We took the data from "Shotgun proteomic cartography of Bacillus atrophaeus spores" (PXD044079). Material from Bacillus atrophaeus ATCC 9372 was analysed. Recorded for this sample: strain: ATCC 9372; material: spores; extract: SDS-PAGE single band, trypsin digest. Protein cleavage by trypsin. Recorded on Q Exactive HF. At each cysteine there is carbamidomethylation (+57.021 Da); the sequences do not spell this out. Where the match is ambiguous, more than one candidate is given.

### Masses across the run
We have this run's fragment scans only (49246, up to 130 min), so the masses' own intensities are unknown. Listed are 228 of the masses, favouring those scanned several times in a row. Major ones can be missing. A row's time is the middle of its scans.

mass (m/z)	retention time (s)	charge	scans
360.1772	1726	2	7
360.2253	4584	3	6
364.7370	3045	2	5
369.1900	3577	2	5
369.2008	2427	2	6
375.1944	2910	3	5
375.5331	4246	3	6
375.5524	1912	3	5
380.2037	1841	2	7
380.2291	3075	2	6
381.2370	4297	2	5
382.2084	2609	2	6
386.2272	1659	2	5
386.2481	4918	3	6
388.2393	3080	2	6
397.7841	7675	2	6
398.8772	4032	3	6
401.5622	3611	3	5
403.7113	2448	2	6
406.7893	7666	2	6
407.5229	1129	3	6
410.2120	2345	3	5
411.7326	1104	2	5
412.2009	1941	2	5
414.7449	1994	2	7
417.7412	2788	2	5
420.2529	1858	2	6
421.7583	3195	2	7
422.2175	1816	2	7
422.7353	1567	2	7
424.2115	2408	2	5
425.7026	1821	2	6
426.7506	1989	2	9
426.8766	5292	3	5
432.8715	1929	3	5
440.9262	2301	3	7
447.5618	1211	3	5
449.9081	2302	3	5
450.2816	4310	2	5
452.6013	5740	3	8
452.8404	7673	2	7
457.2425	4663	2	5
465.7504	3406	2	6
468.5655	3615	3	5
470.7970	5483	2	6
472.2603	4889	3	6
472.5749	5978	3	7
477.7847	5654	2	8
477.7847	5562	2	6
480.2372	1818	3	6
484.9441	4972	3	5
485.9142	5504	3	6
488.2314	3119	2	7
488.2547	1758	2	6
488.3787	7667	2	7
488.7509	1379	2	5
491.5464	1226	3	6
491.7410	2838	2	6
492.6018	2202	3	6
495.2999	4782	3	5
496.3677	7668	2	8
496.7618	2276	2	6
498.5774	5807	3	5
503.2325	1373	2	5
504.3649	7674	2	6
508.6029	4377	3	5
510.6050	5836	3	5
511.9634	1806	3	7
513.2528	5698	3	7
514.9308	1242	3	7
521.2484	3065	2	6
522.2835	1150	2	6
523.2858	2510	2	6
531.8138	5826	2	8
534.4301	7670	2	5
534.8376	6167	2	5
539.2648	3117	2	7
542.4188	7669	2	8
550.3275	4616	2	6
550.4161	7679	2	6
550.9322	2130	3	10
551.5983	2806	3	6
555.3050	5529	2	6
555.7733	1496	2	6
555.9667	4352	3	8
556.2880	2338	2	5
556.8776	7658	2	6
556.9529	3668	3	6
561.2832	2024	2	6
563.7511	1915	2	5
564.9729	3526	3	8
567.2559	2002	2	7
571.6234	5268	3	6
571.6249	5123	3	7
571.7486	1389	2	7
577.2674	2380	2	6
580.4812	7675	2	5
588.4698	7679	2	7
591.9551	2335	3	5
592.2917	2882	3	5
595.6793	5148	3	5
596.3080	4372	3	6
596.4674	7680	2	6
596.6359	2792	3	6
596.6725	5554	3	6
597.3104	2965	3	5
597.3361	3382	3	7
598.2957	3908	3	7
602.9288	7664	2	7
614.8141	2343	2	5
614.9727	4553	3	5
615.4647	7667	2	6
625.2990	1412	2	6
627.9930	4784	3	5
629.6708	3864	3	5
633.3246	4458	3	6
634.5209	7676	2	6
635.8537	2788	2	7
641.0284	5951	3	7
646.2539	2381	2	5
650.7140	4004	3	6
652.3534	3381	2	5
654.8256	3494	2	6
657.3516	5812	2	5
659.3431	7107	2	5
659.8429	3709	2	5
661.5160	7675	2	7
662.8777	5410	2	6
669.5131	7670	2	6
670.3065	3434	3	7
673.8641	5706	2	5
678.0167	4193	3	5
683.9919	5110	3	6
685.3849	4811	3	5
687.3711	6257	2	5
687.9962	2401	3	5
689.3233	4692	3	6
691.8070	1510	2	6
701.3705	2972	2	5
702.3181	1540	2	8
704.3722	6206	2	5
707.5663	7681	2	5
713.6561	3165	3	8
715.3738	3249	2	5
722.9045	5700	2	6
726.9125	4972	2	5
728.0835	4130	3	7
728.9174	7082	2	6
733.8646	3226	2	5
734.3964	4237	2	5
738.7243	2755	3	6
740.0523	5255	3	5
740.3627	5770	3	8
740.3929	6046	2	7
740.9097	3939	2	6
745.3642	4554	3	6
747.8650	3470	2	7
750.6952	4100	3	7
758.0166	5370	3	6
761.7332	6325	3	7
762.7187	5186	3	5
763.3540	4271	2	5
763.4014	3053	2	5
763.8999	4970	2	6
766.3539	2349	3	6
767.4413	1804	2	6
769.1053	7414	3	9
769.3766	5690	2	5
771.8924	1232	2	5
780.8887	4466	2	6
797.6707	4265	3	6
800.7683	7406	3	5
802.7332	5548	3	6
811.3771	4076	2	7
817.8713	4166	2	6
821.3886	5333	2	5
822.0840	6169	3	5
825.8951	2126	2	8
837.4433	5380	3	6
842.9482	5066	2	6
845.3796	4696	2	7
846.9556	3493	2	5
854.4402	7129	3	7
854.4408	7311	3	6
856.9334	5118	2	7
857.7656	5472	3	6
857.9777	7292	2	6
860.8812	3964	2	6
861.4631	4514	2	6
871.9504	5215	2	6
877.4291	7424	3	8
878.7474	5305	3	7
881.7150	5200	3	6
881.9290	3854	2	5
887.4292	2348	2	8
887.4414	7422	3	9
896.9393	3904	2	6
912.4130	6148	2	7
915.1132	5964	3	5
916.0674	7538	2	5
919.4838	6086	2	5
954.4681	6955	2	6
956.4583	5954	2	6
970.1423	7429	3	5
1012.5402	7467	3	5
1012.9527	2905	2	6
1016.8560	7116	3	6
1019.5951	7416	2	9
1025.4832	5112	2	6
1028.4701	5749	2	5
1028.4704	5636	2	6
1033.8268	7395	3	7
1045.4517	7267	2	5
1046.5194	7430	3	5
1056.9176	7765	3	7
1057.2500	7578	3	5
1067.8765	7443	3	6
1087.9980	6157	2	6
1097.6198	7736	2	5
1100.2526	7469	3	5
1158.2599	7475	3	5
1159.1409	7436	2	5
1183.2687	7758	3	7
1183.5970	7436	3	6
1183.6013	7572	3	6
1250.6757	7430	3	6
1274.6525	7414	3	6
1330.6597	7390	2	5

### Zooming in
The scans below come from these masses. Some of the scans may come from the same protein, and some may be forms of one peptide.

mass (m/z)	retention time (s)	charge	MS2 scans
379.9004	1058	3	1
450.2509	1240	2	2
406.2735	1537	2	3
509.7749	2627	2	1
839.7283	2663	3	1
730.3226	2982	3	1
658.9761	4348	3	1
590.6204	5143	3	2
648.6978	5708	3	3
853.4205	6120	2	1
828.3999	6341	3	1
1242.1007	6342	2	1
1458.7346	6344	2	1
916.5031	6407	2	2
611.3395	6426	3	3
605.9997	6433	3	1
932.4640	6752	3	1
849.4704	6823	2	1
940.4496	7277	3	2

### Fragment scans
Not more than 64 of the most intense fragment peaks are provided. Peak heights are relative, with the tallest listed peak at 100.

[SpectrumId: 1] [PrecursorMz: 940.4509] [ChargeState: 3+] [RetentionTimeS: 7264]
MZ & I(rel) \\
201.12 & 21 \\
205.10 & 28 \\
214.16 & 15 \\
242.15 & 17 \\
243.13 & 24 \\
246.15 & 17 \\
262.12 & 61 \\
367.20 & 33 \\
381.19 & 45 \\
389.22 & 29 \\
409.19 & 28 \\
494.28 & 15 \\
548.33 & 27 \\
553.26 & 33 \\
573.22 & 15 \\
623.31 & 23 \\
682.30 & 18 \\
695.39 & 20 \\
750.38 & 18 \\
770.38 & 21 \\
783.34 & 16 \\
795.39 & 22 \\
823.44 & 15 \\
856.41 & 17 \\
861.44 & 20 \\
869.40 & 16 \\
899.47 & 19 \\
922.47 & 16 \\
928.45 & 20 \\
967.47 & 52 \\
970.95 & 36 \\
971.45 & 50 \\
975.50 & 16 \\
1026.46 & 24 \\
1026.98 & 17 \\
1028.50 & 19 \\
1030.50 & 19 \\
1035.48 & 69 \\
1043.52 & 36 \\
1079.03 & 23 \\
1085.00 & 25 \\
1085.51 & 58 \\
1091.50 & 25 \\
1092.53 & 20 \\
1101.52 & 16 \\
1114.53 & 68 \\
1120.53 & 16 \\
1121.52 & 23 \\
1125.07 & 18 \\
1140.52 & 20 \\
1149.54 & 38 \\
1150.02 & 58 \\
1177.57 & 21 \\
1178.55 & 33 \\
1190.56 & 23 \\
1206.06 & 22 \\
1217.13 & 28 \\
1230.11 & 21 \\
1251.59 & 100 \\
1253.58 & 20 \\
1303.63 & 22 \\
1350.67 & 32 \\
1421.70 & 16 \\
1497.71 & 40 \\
Top hit: GFGFIEVEGGDDVFVHFTAIEGEGYK [high]
Matched peaks:
1251.59,y11
1035.48,y19++
1114.53,y10
262.12,b3
967.47,y9
971.45,y18++ 13C
381.19,a4
1149.54,y21++
970.95,y18++
553.26,y5
367.20,y3
1350.67,y12
409.19,b4
205.10,b2
1085.00,y20++
243.13,int IE
1026.46,y19-H2O++
795.39,y7
1206.06,y22++
1140.52,y21-H2O++
750.38,b7
682.30,y6
1026.98,y19-NH3++
856.41,y15++

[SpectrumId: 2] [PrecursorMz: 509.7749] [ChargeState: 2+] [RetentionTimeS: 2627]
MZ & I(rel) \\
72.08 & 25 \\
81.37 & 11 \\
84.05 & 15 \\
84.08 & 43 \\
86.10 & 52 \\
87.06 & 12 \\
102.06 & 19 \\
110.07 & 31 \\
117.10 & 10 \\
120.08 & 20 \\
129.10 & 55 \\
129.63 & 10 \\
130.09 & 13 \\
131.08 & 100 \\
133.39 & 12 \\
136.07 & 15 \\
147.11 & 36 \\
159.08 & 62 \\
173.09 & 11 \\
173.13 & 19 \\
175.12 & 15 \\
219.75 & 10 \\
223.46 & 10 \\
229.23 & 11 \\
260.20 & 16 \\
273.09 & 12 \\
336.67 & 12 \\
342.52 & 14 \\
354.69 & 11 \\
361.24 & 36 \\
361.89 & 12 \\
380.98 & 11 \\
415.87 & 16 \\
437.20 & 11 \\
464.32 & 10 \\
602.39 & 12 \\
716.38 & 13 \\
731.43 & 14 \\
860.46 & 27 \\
Top hit: SAEEQITIK [very high]
Matched peaks:
131.08,a2
159.08,b2
129.10,y1-H2O
86.10,immonium L/I
84.08,immonium K-NH3
361.24,y3
147.11,y1
860.46,y7
102.06,immonium E
260.20,y2
84.05,immonium E-H2O
731.43,y6
130.09,y1-NH3
602.39,y5

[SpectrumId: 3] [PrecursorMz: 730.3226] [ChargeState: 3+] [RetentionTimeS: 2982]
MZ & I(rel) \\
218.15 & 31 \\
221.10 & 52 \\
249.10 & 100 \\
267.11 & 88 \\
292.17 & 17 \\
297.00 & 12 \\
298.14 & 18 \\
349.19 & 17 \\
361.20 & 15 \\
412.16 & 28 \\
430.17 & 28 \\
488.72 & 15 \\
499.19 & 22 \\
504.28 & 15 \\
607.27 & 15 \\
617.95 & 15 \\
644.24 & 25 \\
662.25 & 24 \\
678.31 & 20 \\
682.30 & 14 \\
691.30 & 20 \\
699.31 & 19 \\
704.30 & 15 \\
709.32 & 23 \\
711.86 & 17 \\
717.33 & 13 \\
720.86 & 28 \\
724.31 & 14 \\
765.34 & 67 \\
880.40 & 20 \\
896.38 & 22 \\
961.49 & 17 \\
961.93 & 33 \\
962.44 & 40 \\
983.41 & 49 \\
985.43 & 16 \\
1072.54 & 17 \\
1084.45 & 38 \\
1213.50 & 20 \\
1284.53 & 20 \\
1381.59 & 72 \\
Top hit: EHYSYKPAETSMSAEEMAK [very high]
Matched peaks:
249.10,b2-H2O
267.11,b2
1381.59,y13
765.34,y7
983.41,y9
1084.45,y10
961.93,y17++
218.15,y2
430.17,b3
412.16,b3-H2O
662.25,b5-H2O
499.19,b4-H2O
896.38,y8
691.30,y13++
678.31,y6
1213.50,y11
1284.53,y12
880.40,y16++
298.14,int PAE
349.19,y3
292.17,int YK
488.72,b8++
704.30,b12-NH3++
607.27,y5
724.31,precursor-H2O+++
682.30,y13-H2O++

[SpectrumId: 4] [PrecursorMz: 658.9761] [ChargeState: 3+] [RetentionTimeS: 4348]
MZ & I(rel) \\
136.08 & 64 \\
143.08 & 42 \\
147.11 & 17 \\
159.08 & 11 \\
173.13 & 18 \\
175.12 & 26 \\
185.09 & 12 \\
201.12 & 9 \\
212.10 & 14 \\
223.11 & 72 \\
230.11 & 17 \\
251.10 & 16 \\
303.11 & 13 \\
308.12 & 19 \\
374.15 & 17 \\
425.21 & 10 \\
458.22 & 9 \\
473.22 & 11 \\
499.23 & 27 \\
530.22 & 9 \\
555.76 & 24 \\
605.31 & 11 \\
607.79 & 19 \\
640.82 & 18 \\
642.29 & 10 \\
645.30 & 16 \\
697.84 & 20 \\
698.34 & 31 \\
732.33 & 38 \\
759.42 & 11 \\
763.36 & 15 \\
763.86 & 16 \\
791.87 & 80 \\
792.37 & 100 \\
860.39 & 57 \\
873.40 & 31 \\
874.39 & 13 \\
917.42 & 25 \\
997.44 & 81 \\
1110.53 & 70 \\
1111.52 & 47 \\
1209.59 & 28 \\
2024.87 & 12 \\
Top hit: AASYGMNAVLHQSGYSYR [very high]
Matched peaks:
792.37,y14++ 13C
997.44,y8
791.87,y14++
223.11,int SY-CO
1110.53,y9
136.08,immonium Y
860.39,y7
143.08,b2
732.33,y6
873.40,y15++
698.34,y12++ 13C
1209.59,y10
499.23,y8++
175.12,y1
555.76,y9++
697.84,y12++
308.12,int SYG
640.82,y11++
374.15,int GMNA
230.11,b3
763.86,y13++ 13C
251.10,int SY
645.30,y5
763.36,y13++
212.10,b3-H2O
303.11,int GMN
605.31,y10++
159.08,int AS
425.21,y3

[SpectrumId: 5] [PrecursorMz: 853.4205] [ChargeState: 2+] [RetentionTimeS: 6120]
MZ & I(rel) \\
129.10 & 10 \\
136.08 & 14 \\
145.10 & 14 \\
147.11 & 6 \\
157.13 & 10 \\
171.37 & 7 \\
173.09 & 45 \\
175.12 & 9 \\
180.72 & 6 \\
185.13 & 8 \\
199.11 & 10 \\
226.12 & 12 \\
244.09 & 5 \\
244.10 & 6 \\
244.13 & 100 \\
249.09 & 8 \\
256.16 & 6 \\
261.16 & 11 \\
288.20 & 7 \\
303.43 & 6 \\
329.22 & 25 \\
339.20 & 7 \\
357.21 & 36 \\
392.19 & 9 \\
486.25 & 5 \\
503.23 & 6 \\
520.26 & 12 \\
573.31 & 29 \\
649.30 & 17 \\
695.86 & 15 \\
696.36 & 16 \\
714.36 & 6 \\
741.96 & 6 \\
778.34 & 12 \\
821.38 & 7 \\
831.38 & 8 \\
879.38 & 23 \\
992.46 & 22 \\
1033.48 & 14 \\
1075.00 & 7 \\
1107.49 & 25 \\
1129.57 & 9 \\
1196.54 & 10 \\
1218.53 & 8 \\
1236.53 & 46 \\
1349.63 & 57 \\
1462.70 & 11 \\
Top hit: TAAILEDLTEEQMNK [very high]
Matched peaks:
244.13,b3
1349.63,y11
1236.53,y10
173.09,b2
357.21,b4
329.22,a4
1107.49,y9
879.38,y7
992.46,y8
649.30,y5
696.36,b7-H2O
145.10,a2
520.26,y4
226.12,b3-H2O
778.34,y6
261.16,y2
1462.70,y12
157.13,int AI-CO
129.10,y1-H2O
392.19,y3
1218.53,y10-H2O
185.13,int AI
339.20,b4-H2O
256.16,int AAI
147.11,y1
714.36,b7
503.23,y4-NH3

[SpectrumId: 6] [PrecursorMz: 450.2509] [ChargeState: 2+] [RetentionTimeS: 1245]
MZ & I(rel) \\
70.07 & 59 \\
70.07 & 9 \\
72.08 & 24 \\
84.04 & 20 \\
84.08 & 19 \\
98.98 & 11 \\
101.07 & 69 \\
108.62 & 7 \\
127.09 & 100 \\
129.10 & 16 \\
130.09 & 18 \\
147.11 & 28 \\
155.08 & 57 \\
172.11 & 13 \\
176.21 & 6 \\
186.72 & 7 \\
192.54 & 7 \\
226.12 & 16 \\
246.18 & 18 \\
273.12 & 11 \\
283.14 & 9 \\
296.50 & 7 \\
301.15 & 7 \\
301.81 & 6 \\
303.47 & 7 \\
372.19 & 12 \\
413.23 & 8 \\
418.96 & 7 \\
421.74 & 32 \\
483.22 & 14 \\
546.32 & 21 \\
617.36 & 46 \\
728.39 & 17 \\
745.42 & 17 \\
Top hit: GPQASNVVK [very high]
Matched peaks:
127.09,a2
101.07,immonium Q
70.07,immonium P
155.08,b2
617.36,y6
421.74,y8++
147.11,y1
72.08,immonium V
546.32,y5
84.04,immonium Q-NH3
84.08,immonium K-NH3
246.18,y2
130.09,y1-NH3
745.42,y7
728.39,y7-NH3
226.12,int PQ
129.10,y1-H2O
372.19,int ASNV
273.12,int ASN
283.14,b3
413.23,y8-NH3++
301.15,int SNV

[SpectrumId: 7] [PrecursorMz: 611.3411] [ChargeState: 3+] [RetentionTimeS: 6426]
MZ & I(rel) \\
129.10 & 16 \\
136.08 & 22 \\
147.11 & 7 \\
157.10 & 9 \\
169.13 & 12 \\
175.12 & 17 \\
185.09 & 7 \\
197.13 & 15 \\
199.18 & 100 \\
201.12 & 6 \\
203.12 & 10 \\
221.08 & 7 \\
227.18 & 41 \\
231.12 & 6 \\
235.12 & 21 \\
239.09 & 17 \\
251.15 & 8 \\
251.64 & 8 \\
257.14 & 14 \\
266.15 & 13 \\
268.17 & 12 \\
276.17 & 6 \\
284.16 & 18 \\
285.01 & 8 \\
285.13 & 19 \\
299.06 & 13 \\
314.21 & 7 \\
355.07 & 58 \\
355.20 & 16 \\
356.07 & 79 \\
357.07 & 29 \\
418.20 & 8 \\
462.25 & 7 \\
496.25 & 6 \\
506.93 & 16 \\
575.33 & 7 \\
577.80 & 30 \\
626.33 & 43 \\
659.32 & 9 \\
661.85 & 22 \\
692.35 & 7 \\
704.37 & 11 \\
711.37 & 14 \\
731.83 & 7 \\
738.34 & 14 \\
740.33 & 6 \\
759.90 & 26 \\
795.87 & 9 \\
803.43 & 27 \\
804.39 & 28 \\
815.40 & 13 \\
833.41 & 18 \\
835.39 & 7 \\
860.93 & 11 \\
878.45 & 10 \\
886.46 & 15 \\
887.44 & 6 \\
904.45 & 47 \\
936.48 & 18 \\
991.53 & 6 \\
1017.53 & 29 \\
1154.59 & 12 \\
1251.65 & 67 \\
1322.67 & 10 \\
Top hit: LLSPVAPHLAEELWTR [very high]
Matched peaks:
199.18,a2
1251.65,y10
904.45,y7
626.33,y10++
227.18,b2
577.80,y9++
1017.53,y8
803.43,y14++
759.90,y13++
661.85,y11++
235.12,int PH
833.41,y6
284.16,int SPV
175.12,y1
355.20,int SPVA
197.13,int PV
711.37,y12++
266.15,int SPV-H2O
815.40,y6-H2O
169.13,int PV-CO
268.17,int PVA
1154.59,y9
704.37,y5
157.10,int SP-CO
251.15,int HL
462.25,y3
575.33,y4
185.09,int SP
314.21,b3
201.12,int LS
276.17,y2
Looks chimeric with: DGSLHVEPIAGVYWYK [z=3] - y1 147.11, y3 496.25, y4 659.32, b7 738.34, b8 835.39

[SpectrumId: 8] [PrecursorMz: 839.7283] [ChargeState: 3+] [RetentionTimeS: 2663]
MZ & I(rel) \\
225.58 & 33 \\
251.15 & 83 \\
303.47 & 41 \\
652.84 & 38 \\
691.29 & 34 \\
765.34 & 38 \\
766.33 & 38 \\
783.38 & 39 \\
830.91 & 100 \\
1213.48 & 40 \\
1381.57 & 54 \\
Relative to scan 3, the neutral mass is about 328.22 Da heavier. The peaks in common include scan 3's y7, y13 and y13++. Shifted by that mass, divided by the ion's charge: scan 3's b8++ to 652.84 (b11++ here).
Top hit: ISKEHYSYKPAETSMSAEEMAK [low]
Matched peaks:
1381.57,y13
765.34,y7
652.84,b11++
691.29,y13++

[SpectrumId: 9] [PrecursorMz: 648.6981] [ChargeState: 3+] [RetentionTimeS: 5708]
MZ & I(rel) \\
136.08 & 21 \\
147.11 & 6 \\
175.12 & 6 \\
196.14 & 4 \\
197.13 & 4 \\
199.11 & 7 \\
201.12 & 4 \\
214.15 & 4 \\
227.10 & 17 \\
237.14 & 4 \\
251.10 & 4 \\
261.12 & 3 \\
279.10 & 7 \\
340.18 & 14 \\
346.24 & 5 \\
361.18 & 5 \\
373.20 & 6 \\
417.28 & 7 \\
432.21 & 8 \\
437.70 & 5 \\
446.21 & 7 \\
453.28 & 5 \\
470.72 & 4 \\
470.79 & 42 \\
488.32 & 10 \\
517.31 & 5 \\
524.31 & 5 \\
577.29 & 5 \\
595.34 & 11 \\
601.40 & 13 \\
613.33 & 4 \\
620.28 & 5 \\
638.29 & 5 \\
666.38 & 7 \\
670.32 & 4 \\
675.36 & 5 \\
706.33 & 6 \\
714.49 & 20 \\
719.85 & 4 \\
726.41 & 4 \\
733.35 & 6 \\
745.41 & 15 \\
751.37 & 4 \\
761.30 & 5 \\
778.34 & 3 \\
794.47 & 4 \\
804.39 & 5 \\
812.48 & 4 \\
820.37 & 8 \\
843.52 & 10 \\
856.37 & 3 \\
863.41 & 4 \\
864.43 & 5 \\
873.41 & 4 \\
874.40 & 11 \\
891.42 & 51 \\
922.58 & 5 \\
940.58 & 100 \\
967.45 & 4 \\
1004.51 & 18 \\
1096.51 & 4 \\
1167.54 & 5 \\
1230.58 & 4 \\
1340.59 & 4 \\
Top hit: YDGKIENALPEILAAAKK [very high]
Matched peaks:
940.58,y9
891.42,b8
470.79,y9++
136.08,immonium Y
714.49,y7
1004.51,b9
227.10,int PE
340.18,int LPE
601.40,y6
874.40,b8-NH3
595.34,int PEILAA
843.52,y8
488.32,y5
820.37,b7
446.21,b8++
199.11,int PE-CO
279.10,b2
417.28,y4
147.11,y1
706.33,b6
577.29,b5
524.31,int PEILA
922.58,y9-H2O
437.70,b8-NH3++
346.24,y3
873.41,b8-H2O
251.10,a2
1230.58,b11

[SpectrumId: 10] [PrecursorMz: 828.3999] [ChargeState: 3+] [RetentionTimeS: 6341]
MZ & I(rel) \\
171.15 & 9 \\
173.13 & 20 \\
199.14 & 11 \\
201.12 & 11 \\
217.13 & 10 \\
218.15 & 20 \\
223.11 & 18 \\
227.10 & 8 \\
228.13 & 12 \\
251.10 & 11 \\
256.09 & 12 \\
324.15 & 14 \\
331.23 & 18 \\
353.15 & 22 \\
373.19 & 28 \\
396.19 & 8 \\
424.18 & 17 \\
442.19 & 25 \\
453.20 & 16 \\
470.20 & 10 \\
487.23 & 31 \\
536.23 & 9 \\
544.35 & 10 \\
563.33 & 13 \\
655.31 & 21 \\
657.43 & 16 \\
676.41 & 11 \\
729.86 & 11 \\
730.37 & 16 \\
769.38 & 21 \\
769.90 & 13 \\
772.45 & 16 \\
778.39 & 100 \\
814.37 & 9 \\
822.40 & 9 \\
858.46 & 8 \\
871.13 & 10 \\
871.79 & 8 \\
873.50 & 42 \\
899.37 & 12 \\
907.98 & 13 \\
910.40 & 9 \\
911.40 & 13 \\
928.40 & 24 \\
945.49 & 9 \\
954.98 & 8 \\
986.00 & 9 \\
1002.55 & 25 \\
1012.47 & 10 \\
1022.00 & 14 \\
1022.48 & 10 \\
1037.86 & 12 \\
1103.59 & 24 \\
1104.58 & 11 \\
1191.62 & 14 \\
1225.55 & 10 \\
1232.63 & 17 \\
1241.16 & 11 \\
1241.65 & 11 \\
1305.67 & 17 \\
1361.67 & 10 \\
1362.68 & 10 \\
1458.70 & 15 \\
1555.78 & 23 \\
Top hit: EGSPAPFQNPPEETETDLNVLAK [very high]
Matched peaks:
778.39,y14++
873.50,y8
487.23,int PFQN
373.19,int PFQ
1002.55,y9
442.19,b5
1103.59,y10
1555.78,y14
353.15,b4-H2O
769.38,y14-H2O++
218.15,y2
331.23,y3
424.18,b5-H2O
1232.63,y11
657.43,y6
453.20,int PPEE
730.37,y13++ 13C
772.45,y7
324.15,int PPE
911.40,b9-NH3
256.09,b3-H2O
228.13,int LN
201.12,y2-NH3
729.86,y13++
544.35,y5
1361.67,y12
910.40,b9-H2O
814.37,b8
822.40,precursor-H2O+++
227.10,int PE

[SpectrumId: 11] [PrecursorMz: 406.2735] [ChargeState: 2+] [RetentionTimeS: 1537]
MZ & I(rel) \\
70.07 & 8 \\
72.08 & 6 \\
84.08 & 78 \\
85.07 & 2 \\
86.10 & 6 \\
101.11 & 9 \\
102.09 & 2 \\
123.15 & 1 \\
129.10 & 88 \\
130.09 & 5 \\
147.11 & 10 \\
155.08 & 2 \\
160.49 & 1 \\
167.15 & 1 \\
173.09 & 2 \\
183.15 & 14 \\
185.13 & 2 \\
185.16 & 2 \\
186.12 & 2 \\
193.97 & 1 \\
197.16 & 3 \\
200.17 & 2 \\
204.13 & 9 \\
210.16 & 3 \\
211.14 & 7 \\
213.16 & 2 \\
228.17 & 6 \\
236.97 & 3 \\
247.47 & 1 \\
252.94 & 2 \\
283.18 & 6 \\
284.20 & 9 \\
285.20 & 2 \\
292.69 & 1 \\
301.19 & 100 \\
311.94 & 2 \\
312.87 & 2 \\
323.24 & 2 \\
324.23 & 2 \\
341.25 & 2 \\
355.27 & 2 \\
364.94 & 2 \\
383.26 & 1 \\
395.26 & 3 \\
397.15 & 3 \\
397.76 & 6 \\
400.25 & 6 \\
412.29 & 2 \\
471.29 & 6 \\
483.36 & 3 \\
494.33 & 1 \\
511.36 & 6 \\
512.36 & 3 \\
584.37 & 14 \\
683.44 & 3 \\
Top hit: KVIAVPGK [very high]
Matched peaks:
301.19,y3
129.10,y1-H2O
84.08,immonium K-NH3
584.37,y6
147.11,y1
101.11,a1
204.13,y2
284.20,int VIA
70.07,immonium P
211.14,b2-NH3
400.25,y4
86.10,immonium L/I
511.36,b5
283.18,y3-H2O
397.76,precursor-NH3++
228.17,b2
471.29,y5
72.08,immonium V
130.09,y1-NH3
683.44,y7
210.16,b2-H2O
395.26,b4-NH3
483.36,a5
155.08,int PG
185.16,int VI-CO
185.13,int IA
324.23,b3-NH3
341.25,b3
186.12,y2-H2O
412.29,b4
323.24,b3-H2O
213.16,int VI
200.17,a2
494.33,b5-NH3
292.69,y6++

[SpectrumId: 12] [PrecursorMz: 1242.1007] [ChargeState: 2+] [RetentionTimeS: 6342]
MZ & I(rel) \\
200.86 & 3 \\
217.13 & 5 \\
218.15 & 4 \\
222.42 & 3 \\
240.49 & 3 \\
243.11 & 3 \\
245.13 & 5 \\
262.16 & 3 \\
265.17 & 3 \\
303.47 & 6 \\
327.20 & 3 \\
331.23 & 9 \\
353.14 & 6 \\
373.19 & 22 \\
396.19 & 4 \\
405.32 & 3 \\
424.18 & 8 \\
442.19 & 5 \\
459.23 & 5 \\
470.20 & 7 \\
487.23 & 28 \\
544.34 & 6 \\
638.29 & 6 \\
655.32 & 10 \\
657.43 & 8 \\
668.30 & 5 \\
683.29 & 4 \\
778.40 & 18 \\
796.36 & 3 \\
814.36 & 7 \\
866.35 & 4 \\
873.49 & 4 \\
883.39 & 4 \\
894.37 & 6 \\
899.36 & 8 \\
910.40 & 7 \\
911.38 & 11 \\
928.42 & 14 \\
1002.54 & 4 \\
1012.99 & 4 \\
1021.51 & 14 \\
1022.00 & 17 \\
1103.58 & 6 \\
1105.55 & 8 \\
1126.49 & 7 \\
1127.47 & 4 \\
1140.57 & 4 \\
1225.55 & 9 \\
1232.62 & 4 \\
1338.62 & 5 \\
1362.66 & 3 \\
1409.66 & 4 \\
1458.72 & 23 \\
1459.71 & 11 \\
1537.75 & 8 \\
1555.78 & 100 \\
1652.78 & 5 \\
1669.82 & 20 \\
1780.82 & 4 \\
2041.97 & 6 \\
Same neutral mass as scan 10, at another charge and at about the same time. Shared peaks include that scan's y5, y6, y8, y9, y10, y11, y14 and y14++.
Top hit: EGSPAPFQNPPEETETDLNVLAK [very high]
Matched peaks:
1555.78,y14
487.23,int PFQN
1458.72,y13
373.19,int PFQ
1669.82,y15
778.40,y14++
1021.51,y18++
928.42,b9
911.38,b9-NH3
655.32,int PAPFQN
331.23,y3
424.18,b5-H2O
657.43,y6
1105.55,y20++
1537.75,y14-H2O
814.36,b8
910.40,b9-H2O
353.14,b4-H2O
2041.97,y18
544.34,y5
1103.58,y10
245.13,int PF
442.19,b5
1652.78,y15-NH3
217.13,int PF-CO
668.30,b7-H2O
1140.57,y21-NH3++
1012.99,y18-NH3++
1232.62,y11
218.15,y2
1002.54,y9
683.29,int PPEETE
873.49,y8
243.11,int QN
796.36,b8-H2O

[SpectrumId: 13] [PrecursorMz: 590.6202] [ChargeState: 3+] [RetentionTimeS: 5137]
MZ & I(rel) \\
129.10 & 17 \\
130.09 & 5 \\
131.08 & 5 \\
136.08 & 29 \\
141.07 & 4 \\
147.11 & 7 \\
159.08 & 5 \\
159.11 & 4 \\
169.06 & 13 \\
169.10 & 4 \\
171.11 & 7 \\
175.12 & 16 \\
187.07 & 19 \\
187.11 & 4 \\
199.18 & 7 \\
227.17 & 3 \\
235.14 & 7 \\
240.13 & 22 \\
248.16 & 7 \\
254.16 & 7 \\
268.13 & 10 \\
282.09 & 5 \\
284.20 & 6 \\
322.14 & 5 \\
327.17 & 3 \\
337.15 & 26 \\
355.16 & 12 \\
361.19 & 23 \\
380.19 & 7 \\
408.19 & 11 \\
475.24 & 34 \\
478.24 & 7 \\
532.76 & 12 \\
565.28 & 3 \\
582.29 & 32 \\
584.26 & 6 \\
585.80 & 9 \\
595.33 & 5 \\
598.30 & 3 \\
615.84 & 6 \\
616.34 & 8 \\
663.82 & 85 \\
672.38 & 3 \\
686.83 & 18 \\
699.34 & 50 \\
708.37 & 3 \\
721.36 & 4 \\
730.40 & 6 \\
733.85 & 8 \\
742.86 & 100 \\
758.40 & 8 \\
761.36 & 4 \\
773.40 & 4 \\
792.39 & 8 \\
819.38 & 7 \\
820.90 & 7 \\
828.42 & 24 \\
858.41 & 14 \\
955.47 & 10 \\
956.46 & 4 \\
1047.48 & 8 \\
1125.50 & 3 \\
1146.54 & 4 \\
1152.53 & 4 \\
Top hit: EGVSAYVDIDRFNER [very high]
Matched peaks:
742.86,y12++
663.82,y10++
699.34,y11++
475.24,y7++
582.29,y9++
136.08,immonium Y
361.19,y5++
187.07,b2
175.12,y1
169.06,b2-H2O
355.16,b4-H2O
532.76,y8++
268.13,b3-H2O
1047.48,y8-NH3
733.85,b13++
792.39,y13++
820.90,y14++
322.14,int SAY
159.08,a2
187.11,int VS
169.10,int VS-H2O
159.11,int VS-CO
565.28,y4

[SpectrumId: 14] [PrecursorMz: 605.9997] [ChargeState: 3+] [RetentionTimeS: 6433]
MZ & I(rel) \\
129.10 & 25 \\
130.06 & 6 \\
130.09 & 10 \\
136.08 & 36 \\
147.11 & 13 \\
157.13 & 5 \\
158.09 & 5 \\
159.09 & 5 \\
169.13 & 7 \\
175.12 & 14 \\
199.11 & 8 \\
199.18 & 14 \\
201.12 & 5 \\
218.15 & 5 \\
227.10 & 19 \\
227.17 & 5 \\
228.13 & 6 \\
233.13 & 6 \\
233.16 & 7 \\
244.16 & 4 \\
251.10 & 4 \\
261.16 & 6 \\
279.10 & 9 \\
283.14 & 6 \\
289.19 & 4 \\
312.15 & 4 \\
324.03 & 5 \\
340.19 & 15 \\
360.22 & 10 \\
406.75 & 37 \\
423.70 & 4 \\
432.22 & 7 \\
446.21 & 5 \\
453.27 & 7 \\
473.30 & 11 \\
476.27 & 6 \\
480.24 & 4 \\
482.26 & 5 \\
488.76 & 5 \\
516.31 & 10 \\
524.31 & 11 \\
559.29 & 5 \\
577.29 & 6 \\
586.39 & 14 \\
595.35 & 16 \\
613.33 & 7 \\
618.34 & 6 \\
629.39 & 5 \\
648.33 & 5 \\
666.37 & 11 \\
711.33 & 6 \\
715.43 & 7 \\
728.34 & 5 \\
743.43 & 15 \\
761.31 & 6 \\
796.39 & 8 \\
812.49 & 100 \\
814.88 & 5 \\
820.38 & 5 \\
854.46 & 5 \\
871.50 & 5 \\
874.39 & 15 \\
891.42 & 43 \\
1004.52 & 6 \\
Compared with scan 9, the neutral mass is about 128.10 Da lighter. Recurring here: that scan's b2, b5, b7, b8, b8++, b9 and y1. Moved by the same mass: that scan's y3 to 218.15 (y2 here), y4 to 289.19 (y3 here), y5 to 360.22 (y4 here), y6 to 473.30 (y5 here), y7 to 586.39 (y6 here).
Top hit: YDGKIENALPEILAAAK [very high]
Matched peaks:
812.49,y8
891.42,b8
406.75,y8++
136.08,immonium Y
129.10,y1-H2O
227.10,int PE
340.19,int LPE
874.39,b8-NH3
586.39,y6
199.18,int IL-CO
147.11,y1
524.31,int PEILA
473.30,y5
360.22,y4
130.09,y1-NH3
279.10,b2
199.11,int PE-CO
715.43,y7
453.27,int LPEI
577.29,b5
1004.52,b9
820.38,b7
446.21,b8++
201.12,y2-NH3
218.15,y2
559.29,b5-H2O
227.17,int IL
251.10,a2
289.19,y3

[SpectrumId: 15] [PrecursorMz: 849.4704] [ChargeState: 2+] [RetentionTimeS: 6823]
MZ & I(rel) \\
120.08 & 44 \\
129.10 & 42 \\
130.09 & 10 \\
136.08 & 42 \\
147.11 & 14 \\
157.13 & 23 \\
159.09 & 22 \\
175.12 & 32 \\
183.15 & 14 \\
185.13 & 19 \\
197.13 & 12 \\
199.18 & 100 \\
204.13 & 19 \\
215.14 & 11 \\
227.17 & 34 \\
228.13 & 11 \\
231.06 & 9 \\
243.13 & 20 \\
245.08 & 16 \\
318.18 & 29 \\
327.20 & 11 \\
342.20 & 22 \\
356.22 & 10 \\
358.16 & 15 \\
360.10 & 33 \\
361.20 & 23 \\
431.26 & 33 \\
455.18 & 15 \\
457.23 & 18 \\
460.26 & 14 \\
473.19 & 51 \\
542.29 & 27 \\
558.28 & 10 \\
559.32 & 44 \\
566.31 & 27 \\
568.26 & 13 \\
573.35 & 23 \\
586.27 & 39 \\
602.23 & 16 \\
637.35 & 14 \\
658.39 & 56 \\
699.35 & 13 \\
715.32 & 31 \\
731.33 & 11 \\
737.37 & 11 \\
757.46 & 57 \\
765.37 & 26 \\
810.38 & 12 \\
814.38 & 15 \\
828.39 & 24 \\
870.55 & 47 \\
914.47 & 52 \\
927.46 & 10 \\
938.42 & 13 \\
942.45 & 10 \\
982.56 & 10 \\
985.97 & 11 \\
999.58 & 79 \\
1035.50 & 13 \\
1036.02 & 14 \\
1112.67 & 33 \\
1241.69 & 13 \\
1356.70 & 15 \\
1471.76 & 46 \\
Top hit: LIDDEIEIVVQLNGK [very high]
Matched peaks:
199.18,a2
999.58,y9
757.46,y7
658.39,y6
473.19,int IDDE
870.55,y8
1471.76,y13
559.32,y5
129.10,y1-H2O
586.27,b5
227.17,b2
1112.67,y10
360.10,int DDE
431.26,y4
318.18,y3
542.29,y5-NH3
828.39,b7
342.20,b3
243.13,int EI
204.13,y2
457.23,b4
245.08,int DE
358.16,int DEI
147.11,y1
699.35,b6
568.26,b5-H2O
1241.69,y11
810.38,b7-H2O
228.13,int VQ
215.14,int EI-CO
327.20,int VVQ
130.09,y1-NH3
982.56,y9-NH3
558.28,a5
356.22,int IEI
231.06,int DD

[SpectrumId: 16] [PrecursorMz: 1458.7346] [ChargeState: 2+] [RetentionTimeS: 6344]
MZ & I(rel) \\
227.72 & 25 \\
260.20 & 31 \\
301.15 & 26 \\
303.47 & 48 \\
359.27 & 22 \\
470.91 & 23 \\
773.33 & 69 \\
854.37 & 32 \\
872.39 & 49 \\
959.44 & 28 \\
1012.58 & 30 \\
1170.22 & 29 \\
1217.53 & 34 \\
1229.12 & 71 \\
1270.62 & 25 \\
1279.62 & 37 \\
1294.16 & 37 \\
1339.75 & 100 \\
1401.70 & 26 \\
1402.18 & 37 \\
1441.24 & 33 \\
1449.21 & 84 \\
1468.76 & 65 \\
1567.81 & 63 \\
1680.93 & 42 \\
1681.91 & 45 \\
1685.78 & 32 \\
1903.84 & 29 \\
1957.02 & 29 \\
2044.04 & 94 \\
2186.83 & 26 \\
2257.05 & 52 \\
Top hit: SLEEGQEVSFEIVEGNRGPQASNVVKL as its M+1 isotope [moderate]
Matched peaks:
1339.75,y13
1449.21,precursor-H2O++
1229.12,y23++
773.33,b7
2257.05,b21
872.39,b8
1680.93,y16
1217.53,b11-H2O
260.20,y2
1012.58,y10
1957.02,y18
959.44,b9
1270.62,b24-NH3++
359.27,y3

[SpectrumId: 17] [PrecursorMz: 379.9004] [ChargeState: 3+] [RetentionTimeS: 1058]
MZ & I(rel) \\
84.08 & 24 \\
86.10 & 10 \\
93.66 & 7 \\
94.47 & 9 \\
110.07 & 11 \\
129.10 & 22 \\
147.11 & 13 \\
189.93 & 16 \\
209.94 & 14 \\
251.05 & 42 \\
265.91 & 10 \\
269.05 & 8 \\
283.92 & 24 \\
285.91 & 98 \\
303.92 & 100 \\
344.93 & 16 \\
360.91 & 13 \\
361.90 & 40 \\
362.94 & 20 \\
Top hit: unassigned

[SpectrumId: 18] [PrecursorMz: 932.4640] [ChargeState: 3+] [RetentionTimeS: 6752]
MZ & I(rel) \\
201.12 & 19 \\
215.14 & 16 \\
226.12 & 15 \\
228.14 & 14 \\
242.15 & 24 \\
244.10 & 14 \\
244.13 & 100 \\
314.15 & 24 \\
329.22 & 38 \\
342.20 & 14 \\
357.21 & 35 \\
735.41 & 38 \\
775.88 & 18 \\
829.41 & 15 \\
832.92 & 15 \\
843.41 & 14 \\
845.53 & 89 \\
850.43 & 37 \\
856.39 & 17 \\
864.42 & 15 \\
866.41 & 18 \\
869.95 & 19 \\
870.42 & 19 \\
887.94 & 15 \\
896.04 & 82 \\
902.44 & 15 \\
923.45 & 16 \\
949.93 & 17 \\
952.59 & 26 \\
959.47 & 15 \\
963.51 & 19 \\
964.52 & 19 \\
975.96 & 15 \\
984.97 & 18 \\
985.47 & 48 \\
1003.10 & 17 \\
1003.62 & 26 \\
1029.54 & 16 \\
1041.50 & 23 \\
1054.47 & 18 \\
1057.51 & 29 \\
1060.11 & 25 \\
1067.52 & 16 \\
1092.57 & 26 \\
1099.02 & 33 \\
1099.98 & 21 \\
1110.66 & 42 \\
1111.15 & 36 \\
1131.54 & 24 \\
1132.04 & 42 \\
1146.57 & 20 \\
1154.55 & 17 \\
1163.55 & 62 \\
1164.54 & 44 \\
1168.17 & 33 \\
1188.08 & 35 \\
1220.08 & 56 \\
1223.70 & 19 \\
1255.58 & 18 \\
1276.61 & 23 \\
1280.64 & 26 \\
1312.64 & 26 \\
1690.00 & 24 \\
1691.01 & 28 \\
Top hit: TAAILEDLTEEQM(+15.99)NKEIDLTAAFGR [high]
Matched peaks:
244.13,b3
1163.55,y20++
1220.08,y21++
1132.04,y20-CH4SO++ 13C
329.22,a4
735.41,y7
850.43,y8
357.21,b4
1188.08,y21-CH4SO++
1099.02,y19++
1092.57,y10
1131.54,y20-CH4SO++
1041.50,y18++
1276.61,y22++
963.51,y9
984.97,y17++
1154.55,y20-H2O++
975.96,y17-H2O++
226.12,b3-H2O
843.41,b15-H2O++

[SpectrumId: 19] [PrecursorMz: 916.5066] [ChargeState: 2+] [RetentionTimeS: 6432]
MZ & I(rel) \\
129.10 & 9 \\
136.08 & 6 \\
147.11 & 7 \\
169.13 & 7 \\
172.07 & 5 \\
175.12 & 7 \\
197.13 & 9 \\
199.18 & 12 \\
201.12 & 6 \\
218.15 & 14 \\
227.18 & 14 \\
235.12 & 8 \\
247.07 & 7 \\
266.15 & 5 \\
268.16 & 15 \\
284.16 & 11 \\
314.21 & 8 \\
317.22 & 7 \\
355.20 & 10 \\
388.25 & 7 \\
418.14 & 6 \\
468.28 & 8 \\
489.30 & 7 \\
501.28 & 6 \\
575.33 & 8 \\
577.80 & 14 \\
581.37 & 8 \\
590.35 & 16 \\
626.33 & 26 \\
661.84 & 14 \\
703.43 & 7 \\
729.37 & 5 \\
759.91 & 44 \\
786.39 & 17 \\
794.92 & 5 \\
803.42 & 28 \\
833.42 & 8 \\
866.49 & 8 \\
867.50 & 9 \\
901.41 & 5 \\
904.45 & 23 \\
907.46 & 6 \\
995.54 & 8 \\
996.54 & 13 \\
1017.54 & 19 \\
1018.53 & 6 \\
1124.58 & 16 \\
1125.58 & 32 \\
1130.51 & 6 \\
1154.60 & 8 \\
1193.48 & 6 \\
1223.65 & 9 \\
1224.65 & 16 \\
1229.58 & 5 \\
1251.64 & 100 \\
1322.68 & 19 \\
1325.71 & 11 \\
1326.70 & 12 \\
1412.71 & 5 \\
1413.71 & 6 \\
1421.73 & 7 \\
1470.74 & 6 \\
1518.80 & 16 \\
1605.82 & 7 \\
Same neutral mass as scan 7, in a different charge state and at about the same time. Shared peaks include that scan's y8, y9, y9++, y10, y10++, y11++, y13++ and y14++.
Top hit: LLSPVAPHLAEELWTR [very high]
Matched peaks:
1251.64,y10
759.91,y13++
803.42,y14++
626.33,y10++
904.45,y7
1017.54,y8
1322.68,y11
1518.80,y13
268.16,int PVA
661.84,y11++
577.80,y9++
227.18,b2
199.18,a2
284.16,int SPV
355.20,int SPVA
197.13,int PV
235.12,int PH
833.42,y6
1154.60,y9
314.21,b3
575.33,y4
581.37,b6
1605.82,y14
175.12,y1
169.13,int PV-CO
1421.73,y12
201.12,int LS
794.92,y14-NH3++
266.15,int SPV-H2O
Looks chimeric with: MDNGSTVEEYITTAVAK [z=2] - y1 147.11, y2 218.15, b2 247.07, y3 317.22, y4 388.25, b4 418.14, y5 489.30, y6 590.35, y7 703.43, y9 995.54, y10 1124.58, y11 1223.65

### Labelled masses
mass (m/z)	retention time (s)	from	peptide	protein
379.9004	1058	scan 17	no label	-
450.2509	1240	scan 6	GPQASNVVK	RNA-helicase co-factor (A0ABM5LXX8)
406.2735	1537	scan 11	KVIAVPGK	leuS
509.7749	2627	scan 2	SAEEQITIK	Iron(III) dicitrate-binding lipoprotein (A0ABN3Z6E4)
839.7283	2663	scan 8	ISKEHYSYKPAETSMSAEEMAK (uncertain)	DinB family protein (A0ABN3Z924), if the peptide is right
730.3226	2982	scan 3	EHYSYKPAETSMSAEEMAK	DinB family protein (A0ABN3Z924)
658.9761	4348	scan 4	AASYGMNAVLHQSGYSYR	Acetyltransferase (A0ABN3ZB31)
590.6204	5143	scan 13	EGVSAYVDIDRFNER	Acetyltransferase (A0ABN3ZB31)
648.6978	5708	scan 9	YDGKIENALPEILAAAKK	Acetyltransferase (A0ABN3ZB31)
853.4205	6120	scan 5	TAAILEDLTEEQMNK	DinB family protein (A0ABN3Z924)
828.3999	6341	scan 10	EGSPAPFQNPPEETETDLNVLAK	DinB family protein (A0ABN3Z924)
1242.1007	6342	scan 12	EGSPAPFQNPPEETETDLNVLAK	DinB family protein (A0ABN3Z924)
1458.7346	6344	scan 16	SLEEGQEVSFEIVEGNRGPQASNVVKL as its M+1 isotope (uncertain)	RNA-helicase co-factor (A0ABM5LXX8), if the peptide is right
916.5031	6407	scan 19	LLSPVAPHLAEELWTR	leuS
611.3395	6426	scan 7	LLSPVAPHLAEELWTR	leuS
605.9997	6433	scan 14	YDGKIENALPEILAAAK	Acetyltransferase (A0ABN3ZB31)
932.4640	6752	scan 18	TAAILEDLTEEQM(+15.99)NKEIDLTAAFGR	DinB family protein (A0ABN3Z924)
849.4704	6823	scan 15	LIDDEIEIVVQLNGK	leuS
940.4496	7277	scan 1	GFGFIEVEGGDDVFVHFTAIEGEGYK	RNA-helicase co-factor (A0ABM5LXX8)

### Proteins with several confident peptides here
- Scans 1 and 6: 2 peptides of RNA-helicase co-factor (BATR1942_08815, A0ABM5LXX8). These scans cover residues 14-39 and 57-65 of its 66 residues. Scan 16 may belong here too.
- Scans 3, 5, 10, 12 and 18: 4 peptides of DinB family protein (BATR1942_03850, A0ABN3Z924). These scans cover residues 28-46, 61-83 and 89-113 of its 153 residues. Scan 8 may belong here too.
- Scans 4, 9, 13 and 14: 4 peptides of Acetyltransferase (BATR1942_08570, A0ABN3ZB31). These scans cover residues 8-22, 28-45 and 235-252 of its 275 residues.
- Scans 7, 11, 15 and 19: 3 peptides of Leucine--tRNA ligase (leuS, A0ABM5M0D6). These scans cover residues 704-719, 739-753 and 790-797 of its 804 residues.